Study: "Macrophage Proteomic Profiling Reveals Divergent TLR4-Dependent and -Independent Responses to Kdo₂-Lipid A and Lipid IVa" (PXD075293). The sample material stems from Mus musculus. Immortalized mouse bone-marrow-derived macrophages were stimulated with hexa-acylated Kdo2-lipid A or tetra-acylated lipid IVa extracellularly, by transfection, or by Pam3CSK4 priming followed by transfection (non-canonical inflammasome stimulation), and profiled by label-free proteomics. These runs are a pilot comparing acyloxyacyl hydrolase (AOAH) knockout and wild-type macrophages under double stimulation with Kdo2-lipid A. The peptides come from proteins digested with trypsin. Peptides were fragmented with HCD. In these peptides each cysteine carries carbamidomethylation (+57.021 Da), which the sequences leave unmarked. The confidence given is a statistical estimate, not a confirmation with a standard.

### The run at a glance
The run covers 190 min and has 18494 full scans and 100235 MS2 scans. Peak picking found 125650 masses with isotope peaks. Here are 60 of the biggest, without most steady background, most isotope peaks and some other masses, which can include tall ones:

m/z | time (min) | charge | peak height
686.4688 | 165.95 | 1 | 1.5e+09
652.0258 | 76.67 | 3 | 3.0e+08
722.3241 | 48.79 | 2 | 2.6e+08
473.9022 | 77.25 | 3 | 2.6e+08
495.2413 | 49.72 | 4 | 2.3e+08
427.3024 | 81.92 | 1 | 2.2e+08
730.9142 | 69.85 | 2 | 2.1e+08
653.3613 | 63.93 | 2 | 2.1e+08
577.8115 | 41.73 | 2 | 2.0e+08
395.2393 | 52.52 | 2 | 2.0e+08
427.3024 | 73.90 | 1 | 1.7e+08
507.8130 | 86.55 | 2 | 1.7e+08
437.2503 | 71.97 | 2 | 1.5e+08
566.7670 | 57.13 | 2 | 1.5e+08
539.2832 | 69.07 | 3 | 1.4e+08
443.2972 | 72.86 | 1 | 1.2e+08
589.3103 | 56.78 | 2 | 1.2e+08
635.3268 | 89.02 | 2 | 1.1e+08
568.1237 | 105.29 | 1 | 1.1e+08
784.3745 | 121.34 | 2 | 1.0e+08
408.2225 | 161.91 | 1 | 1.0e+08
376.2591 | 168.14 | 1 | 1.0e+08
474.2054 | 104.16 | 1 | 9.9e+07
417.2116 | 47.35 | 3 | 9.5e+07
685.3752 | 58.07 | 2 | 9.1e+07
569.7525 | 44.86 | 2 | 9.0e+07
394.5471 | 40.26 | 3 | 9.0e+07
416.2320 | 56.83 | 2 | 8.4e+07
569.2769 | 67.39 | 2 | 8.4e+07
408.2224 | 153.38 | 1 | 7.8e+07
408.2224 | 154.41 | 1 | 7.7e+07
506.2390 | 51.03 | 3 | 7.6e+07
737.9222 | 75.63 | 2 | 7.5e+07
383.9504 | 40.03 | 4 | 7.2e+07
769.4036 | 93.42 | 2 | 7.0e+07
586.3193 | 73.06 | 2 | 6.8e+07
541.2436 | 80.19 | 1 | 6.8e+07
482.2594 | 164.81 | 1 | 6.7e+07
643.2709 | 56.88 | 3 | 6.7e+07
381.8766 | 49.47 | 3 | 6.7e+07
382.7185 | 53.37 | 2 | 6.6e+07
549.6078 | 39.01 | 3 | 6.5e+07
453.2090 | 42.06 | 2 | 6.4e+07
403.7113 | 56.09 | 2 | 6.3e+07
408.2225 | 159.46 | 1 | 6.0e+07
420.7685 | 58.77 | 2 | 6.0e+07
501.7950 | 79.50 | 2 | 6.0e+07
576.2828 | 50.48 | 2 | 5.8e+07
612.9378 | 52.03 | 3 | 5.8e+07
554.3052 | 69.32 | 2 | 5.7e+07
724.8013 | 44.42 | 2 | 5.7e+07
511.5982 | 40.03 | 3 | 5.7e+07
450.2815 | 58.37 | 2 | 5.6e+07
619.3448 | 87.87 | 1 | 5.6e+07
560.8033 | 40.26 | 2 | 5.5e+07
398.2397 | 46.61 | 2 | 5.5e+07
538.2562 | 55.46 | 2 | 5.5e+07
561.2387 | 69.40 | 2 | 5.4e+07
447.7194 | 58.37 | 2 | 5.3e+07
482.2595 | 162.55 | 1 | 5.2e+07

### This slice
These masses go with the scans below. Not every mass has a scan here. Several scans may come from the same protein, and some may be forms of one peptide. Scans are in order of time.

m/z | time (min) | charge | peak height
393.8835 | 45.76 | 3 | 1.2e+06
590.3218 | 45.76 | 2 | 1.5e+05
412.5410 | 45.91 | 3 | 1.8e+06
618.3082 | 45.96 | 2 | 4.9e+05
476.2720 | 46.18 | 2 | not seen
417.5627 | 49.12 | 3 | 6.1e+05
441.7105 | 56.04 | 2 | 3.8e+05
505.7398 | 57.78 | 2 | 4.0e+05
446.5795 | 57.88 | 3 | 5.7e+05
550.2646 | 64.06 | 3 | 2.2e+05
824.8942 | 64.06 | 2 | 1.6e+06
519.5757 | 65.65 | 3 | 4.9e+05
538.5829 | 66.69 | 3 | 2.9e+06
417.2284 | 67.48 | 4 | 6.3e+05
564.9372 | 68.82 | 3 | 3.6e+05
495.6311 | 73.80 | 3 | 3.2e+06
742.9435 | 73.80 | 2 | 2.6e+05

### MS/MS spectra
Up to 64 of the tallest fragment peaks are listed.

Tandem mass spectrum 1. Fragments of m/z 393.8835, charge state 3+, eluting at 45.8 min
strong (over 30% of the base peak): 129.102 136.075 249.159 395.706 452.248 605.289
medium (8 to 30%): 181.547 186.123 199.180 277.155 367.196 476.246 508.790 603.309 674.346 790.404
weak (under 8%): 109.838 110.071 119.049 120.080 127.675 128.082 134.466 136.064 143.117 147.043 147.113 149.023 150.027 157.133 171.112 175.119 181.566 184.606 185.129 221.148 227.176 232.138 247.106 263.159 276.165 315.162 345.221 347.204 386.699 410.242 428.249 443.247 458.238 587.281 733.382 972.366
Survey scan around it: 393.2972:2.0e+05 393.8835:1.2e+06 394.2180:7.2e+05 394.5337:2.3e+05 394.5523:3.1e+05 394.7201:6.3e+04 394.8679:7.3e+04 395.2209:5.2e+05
Best hit: YLLGKEEATR (0.99)
From: Sequestosome-1 (Sqstm1, Q64337)
Fragment assignments: 136.08 (immonium Y), 143.12 (LG-CO internal), 171.11 (LG internal), 175.12 (y1), 186.12 (GK internal), 199.18 (LL-CO internal), 227.18 (LL internal), 249.16 (a2), 276.17 (y2), 277.16 (b2), 347.20 (y3), 367.20 (y6 2+), 386.70 (y7-H2O 2+), 395.71 (y7 2+), 428.25 (LGKE internal), 443.25 (y8-H2O 2+), 452.25 (y8 2+), 458.24 (y4-H2O), 476.25 (y4), 508.79 (y9 2+), 587.28 (y5-H2O), 605.29 (y5), 733.38 (y6), 790.40 (y7)

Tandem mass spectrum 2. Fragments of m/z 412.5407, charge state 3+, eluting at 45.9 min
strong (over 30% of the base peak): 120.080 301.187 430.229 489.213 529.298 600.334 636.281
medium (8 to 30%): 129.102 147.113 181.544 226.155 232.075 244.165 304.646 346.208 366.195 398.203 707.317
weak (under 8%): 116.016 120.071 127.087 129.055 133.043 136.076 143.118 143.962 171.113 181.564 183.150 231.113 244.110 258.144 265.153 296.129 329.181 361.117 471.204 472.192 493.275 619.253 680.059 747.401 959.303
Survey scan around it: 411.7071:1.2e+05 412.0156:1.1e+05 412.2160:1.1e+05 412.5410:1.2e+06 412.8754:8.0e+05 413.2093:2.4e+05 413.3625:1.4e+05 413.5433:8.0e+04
Best hit: KEACFAVEGPK (0.99)
From: Albumin (ALB, P02769, Bos taurus), a common contaminant
Fragment assignments: 120.08 (immonium F), 129.10 (y1-H2O), 133.04 (immonium C(cam)), 143.12 (AV-CO internal), 147.11 (y1), 171.11 (AV internal), 226.16 (y2-H2O), 232.08 (AC internal), 244.17 (y2), 258.14 (b2), 265.15 (y5 2+), 301.19 (y3), 329.18 (b3), 361.12 (EAC internal), 430.23 (y4), 471.20 (b4-H2O), 489.21 (b4), 529.30 (y5), 600.33 (y6), 619.25 (b5-NH3), 636.28 (b5), 707.32 (b6), 747.40 (y7)

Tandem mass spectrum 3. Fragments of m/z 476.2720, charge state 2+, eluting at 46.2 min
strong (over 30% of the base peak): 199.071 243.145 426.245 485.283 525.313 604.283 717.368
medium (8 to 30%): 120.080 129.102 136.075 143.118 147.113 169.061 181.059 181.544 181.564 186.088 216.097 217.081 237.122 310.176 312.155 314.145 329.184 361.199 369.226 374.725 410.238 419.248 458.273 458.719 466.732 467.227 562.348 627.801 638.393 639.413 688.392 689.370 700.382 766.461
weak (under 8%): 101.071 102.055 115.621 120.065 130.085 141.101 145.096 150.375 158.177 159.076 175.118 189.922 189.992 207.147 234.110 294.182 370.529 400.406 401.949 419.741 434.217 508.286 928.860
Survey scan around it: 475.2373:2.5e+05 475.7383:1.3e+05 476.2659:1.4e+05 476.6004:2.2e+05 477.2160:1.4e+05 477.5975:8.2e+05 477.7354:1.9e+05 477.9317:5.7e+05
Best hit: GQQIVGPPR (0.99)
From: NSFL1 cofactor p47 (Nsfl1c, Q9CZ44)
Fragment assignments: 101.07 (immonium Q), 169.06 (b2-NH3), 175.12 (y1), 186.09 (b2), 314.15 (b3), 369.23 (y3), 426.25 (y4), 508.29 (b5-H2O), 525.31 (y5), 638.39 (y6), 766.46 (y7)

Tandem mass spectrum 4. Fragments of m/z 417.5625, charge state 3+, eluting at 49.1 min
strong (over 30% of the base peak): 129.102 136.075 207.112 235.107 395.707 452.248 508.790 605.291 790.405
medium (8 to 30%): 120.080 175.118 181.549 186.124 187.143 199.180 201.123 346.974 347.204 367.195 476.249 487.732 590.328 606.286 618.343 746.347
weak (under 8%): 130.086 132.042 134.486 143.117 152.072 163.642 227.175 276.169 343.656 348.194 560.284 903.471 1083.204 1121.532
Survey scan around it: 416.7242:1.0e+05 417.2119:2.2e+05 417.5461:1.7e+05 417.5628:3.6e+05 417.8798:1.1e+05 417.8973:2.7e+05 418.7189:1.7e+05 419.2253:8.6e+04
Against scan 1, the neutral mass is about 71.04 Da heavier. The peaks in common include scan 1's y3, y4, y5, y6 2+, y7, y7 2+, y8 2+ and y9 2+. Shifted by that mass: that scan's b2 to 348.19 (b3 here).
Best hit: AYLLGKEEATR (0.99)
From: Sequestosome-1 (Sqstm1, Q64337)
Fragment assignments: 136.08 (immonium Y), 175.12 (y1), 186.12 (GK internal), 199.18 (LL-CO internal), 207.11 (a2), 227.18 (LL internal), 235.11 (b2), 276.17 (y2), 347.20 (y3), 348.19 (b3), 367.20 (y6 2+), 395.71 (y7 2+), 452.25 (y8 2+), 476.25 (y4), 508.79 (y9 2+), 590.33 (y10 2+), 605.29 (y5), 790.41 (y7)

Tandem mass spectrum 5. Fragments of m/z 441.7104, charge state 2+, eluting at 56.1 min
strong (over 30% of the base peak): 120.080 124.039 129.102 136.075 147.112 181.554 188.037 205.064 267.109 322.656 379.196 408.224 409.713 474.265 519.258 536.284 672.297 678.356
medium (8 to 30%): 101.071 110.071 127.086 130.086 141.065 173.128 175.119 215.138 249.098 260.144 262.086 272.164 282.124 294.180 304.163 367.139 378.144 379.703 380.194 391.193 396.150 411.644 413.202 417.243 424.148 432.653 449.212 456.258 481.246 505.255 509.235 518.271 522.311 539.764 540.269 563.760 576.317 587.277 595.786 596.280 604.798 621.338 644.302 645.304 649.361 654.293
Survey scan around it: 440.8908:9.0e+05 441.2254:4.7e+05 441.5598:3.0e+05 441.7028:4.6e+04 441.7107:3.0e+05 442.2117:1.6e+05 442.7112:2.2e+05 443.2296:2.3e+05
Best hit: GM(+15.99)GFGLER (0.99)
From: Heterogeneous nuclear ribonucleoprotein M (Hnrnpm, Q9D0E1)
Fragment assignments: 120.08 (immonium F), 141.07 (b2-CH4SO), 175.12 (y1), 205.06 (b2), 262.09 (b3), 304.16 (y2), 409.71 (precursor-CH4SO 2+), 413.20 (y7 2+), 417.24 (y3), 456.26 (y4-H2O), 474.27 (y4), 621.34 (y5), 644.30 (b7-CH4SO), 678.36 (y6)

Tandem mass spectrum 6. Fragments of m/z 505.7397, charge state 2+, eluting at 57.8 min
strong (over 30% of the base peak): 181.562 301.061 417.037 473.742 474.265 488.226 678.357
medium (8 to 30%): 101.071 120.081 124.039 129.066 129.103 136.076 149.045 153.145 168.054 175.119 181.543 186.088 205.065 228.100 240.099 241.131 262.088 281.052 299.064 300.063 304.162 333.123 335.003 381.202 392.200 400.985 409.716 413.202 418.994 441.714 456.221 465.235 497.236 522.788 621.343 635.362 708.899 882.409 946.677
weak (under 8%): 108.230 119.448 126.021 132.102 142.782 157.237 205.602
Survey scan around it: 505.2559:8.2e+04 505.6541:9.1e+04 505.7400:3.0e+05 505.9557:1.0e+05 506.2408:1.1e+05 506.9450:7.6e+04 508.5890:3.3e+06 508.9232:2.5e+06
Compared with scan 5, the neutral mass is about 128.06 Da heavier. Shared peaks include that scan's y1, y2, y4, y5, y6 and y7 2+. Moved by the same mass: that scan's b2 to 333.12 (b4 here).
Best hit: GAGM(+15.99)GFGLER (0.99)
From: Heterogeneous nuclear ribonucleoprotein M (Hnrnpm, Q9D0E1)
Fragment assignments: 101.07 (a2), 120.08 (immonium F), 129.07 (b2), 175.12 (y1), 186.09 (b3), 262.09 (GM(+15.99)G internal), 304.16 (y2), 333.12 (b4), 381.20 (y7-CH4SO 2+), 413.20 (y7 2+), 441.71 (y8 2+), 473.74 (precursor-CH4SO 2+), 474.27 (y4), 497.24 (precursor-NH3 2+), 621.34 (y5), 678.36 (y6), 882.41 (y8)

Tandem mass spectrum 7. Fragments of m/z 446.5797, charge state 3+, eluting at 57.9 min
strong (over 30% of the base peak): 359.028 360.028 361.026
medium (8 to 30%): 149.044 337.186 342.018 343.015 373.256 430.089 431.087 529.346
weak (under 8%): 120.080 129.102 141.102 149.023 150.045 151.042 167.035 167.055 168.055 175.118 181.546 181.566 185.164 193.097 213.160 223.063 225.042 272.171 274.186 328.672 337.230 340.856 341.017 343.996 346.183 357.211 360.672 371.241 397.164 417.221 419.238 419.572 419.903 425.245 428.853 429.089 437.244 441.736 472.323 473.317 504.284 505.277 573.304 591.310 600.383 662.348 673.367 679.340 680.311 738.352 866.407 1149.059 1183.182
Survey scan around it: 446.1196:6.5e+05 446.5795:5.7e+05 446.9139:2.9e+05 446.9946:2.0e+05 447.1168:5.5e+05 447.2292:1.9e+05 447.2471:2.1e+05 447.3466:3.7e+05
Best hit: KEVFSM(+15.99)AGVVVR (0.90)
From: Heterogeneous nuclear ribonucleoprotein M (Hnrnpm, Q9D0E1)
Fragment assignments: 120.08 (immonium F), 175.12 (y1), 274.19 (y2), 357.21 (b3), 360.67 (b6-H2O 2+), 373.26 (y3), 425.25 (precursor-CH4SO 3+), 472.32 (y4), 504.28 (b4), 529.35 (y5), 573.30 (b5-H2O), 591.31 (b5), 600.38 (y6), 738.35 (b6), 866.41 (b8)

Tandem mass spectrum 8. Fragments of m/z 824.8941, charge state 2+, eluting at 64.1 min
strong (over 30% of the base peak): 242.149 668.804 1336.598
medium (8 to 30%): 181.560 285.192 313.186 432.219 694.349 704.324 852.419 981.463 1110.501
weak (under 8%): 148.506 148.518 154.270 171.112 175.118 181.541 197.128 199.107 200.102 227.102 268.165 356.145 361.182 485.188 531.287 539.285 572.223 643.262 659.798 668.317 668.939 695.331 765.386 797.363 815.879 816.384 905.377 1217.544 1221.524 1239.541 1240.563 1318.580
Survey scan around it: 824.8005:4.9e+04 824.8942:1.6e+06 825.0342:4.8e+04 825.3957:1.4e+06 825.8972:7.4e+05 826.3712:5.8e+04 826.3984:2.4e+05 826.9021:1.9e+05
Best hit: LGAAPEEESAYVAGER (0.99)
From: NSFL1 cofactor p47 (Nsfl1c, Q9CZ44)
Fragment assignments: 171.11 (b2), 175.12 (y1), 199.11 (PE-CO internal), 200.10 (GAA internal), 227.10 (PE internal), 242.15 (b3), 285.19 (a4), 313.19 (b4), 356.15 (PEE internal), 361.18 (y3), 432.22 (y4), 485.19 (PEEE internal), 531.29 (y5), 539.29 (b6), 659.80 (y12-H2O 2+), 668.32 (b7), 668.80 (y12 2+), 694.35 (y6), 704.32 (y13 2+), 765.39 (y7), 797.36 (b8), 815.88 (precursor-H2O 2+), 816.38 (precursor-NH3 2+), 852.42 (y8), 981.46 (y9), 1110.50 (y10), 1221.52 (y11-H2O), 1239.54 (y11), 1318.58 (y12-H2O), 1336.60 (y12)

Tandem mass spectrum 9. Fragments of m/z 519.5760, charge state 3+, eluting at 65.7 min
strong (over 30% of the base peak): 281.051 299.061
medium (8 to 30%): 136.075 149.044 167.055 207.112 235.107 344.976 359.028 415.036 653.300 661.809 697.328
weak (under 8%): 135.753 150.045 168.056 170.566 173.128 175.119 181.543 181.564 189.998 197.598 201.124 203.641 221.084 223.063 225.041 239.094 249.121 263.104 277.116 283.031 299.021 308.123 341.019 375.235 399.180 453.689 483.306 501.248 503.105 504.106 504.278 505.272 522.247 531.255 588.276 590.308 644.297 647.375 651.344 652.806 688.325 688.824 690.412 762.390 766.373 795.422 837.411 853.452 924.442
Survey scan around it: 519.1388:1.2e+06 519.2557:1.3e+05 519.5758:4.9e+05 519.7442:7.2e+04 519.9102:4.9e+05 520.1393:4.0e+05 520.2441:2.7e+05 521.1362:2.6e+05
Best hit: YAFNHSADFETVR (0.99)
From: Actin-related protein 2 (Actr2, P61161)
Fragment assignments: 136.08 (immonium Y), 175.12 (y1), 207.11 (a2), 235.11 (b2), 375.24 (y3), 399.18 (FNH internal), 453.69 (b8 2+), 504.28 (y4), 522.25 (y9-H2O 2+), 531.26 (y9 2+), 588.28 (y10 2+), 651.34 (y5), 652.81 (y11-H2O 2+), 653.30 (y11-NH3 2+), 661.81 (y11 2+), 688.33 (y12-H2O 2+), 688.82 (y12-H2O 2+ M+1), 697.33 (y12 2+), 766.37 (y6), 837.41 (y7), 924.44 (y8)

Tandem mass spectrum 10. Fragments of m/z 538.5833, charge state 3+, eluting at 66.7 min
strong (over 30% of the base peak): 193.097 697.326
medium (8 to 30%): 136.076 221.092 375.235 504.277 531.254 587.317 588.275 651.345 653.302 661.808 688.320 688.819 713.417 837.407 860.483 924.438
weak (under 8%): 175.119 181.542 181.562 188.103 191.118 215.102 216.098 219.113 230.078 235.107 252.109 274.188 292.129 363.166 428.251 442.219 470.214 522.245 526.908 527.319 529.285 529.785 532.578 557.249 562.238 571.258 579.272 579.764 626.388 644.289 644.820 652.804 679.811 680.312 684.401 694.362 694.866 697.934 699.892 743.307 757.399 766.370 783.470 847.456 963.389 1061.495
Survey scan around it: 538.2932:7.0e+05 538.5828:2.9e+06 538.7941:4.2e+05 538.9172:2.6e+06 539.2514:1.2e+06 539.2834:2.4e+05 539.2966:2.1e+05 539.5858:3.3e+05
Compared with scan 9, this peptide measures about 57.02 Da heavier. Shared peaks include that scan's y5, y6, y7, y8, y9 2+, y10 2+, y11 2+ and y12 2+. Moved by the same mass: that scan's b2 to 292.13 (b3 here).
Best hit: GYAFNHSADFETVR (0.99)
From: Actin-related protein 2 (Actr2, P61161)
Fragment assignments: 136.08 (immonium Y), 175.12 (y1), 191.12 (AF-CO internal), 193.10 (a2), 219.11 (AF internal), 221.09 (b2), 235.11 (YA internal), 252.11 (NH internal), 274.19 (y2), 292.13 (b3), 375.24 (y3), 470.21 (AFNH internal), 504.28 (y4), 522.25 (y9-H2O 2+), 531.25 (y9 2+), 532.58 (precursor-H2O 3+), 579.27 (y10-H2O 2+), 579.76 (y10-NH3 2+), 588.28 (y10 2+), 651.35 (y5), 652.80 (y11-H2O 2+), 661.81 (y11 2+), 688.32 (y12-H2O 2+), 688.82 (y12-NH3 2+), 697.33 (y12 2+), 766.37 (y6), 837.41 (y7), 924.44 (y8), 963.39 (b9), 1061.50 (y9)

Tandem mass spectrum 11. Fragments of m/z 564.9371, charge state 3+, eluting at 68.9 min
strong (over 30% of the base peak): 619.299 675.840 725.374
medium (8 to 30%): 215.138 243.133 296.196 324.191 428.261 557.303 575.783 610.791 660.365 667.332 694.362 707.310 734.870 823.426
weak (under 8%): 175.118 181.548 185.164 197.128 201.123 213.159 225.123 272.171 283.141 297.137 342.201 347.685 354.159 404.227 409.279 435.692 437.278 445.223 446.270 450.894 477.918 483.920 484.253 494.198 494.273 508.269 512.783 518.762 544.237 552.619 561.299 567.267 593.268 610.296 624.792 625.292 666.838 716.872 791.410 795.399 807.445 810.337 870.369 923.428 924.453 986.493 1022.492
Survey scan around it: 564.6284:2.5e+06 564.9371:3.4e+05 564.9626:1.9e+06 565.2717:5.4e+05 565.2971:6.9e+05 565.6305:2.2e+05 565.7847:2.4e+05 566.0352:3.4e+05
Best hit: HSGDPVNYYVDTAVR (0.99)
From: Small ribosomal subunit protein uS3 (Rps3, P62908)
Fragment assignments: 175.12 (y1), 297.14 (b6 2+), 354.16 (b7 2+), 428.26 (y4-H2O), 435.69 (b8 2+), 446.27 (y4), 494.20 (b5), 561.30 (y5), 593.27 (b6), 660.37 (y6), 707.31 (b7), 823.43 (y7), 870.37 (b8), 986.49 (y8)

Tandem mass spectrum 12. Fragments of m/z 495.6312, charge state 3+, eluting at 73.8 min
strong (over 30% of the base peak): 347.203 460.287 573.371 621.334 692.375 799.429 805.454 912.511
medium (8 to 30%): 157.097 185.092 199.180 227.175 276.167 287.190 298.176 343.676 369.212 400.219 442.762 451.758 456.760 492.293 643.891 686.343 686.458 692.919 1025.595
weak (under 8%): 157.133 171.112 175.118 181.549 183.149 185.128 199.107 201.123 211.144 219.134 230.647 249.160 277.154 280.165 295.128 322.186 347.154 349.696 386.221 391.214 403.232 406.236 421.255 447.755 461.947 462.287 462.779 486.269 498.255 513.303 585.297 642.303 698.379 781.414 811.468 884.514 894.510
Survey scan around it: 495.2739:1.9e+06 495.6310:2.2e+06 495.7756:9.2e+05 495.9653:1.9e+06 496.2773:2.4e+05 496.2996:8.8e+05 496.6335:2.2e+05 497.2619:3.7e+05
Best hit: TPTRTEIIILATR (0.99)
From: Small ribosomal subunit protein uS3 (Rps3, P62908)
Fragment assignments: 157.13 (LA-CO internal), 171.11 (a2), 175.12 (y1), 185.13 (LA internal), 199.11 (b2), 199.18 (II-CO internal), 227.18 (II internal), 230.65 (y4 2+), 276.17 (y2), 287.19 (y5 2+), 343.68 (b6 2+), 347.20 (y3), 391.21 (b7-H2O 2+), 400.22 (b7 2+), 447.76 (b8-H2O 2+), 456.76 (b8 2+), 460.29 (y4), 461.95 (y12 3+), 513.30 (b9 2+), 573.37 (y5), 585.30 (PTRTE internal), 643.89 (y11 2+), 686.34 (b6), 686.46 (y6), 698.38 (PTRTEI internal), 781.41 (b7-H2O), 799.43 (b7), 884.51 (a8), 894.51 (b8-H2O), 912.51 (b8), 1025.60 (b9)

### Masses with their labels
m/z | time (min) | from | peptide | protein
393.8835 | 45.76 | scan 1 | YLLGKEEATR | Sqstm1
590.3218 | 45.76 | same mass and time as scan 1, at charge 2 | YLLGKEEATR | Sqstm1
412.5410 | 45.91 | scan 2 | KEACFAVEGPK | ALB of Bos taurus, a contaminant
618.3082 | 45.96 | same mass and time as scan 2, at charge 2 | KEACFAVEGPK | ALB of Bos taurus, a contaminant
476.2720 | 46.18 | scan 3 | GQQIVGPPR | Nsfl1c
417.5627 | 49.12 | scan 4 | AYLLGKEEATR | Sqstm1
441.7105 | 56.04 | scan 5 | GM(+15.99)GFGLER | Hnrnpm
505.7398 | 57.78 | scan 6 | GAGM(+15.99)GFGLER | Hnrnpm
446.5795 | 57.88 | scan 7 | KEVFSM(+15.99)AGVVVR | Hnrnpm
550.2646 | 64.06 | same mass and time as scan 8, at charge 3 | LGAAPEEESAYVAGER | Nsfl1c
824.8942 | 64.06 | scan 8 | LGAAPEEESAYVAGER | Nsfl1c
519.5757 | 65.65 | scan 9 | YAFNHSADFETVR | Actr2
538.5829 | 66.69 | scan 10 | GYAFNHSADFETVR | Actr2
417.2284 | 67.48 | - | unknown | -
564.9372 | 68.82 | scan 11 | HSGDPVNYYVDTAVR | Rps3
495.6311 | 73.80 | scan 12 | TPTRTEIIILATR | Rps3
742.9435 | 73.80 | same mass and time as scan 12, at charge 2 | TPTRTEIIILATR | Rps3

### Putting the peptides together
- Scans 1 and 4: 2 peptides of Sequestosome-1 (Sqstm1, Q64337). These scans cover residues 8-18 of its 442 residues.
- Scans 3 and 8: 2 peptides of NSFL1 cofactor p47 (Nsfl1c, Q9CZ44). These scans cover residues 103-111 and 157-172 of its 370 residues.
- Scans 5, 6 and 7: 3 peptides of Heterogeneous nuclear ribonucleoprotein M (Hnrnpm, Q9D0E1). These scans cover residues 220-231 and 486-495 of its 729 residues.
- Scans 9 and 10: 2 peptides of Actin-related protein 2 (Actr2, P61161). These scans cover residues 201-214 of its 394 residues.
- Scans 11 and 12: 2 peptides of Small ribosomal subunit protein uS3 (Rps3, P62908). These scans cover residues 42-54 and 159-173 of its 243 residues.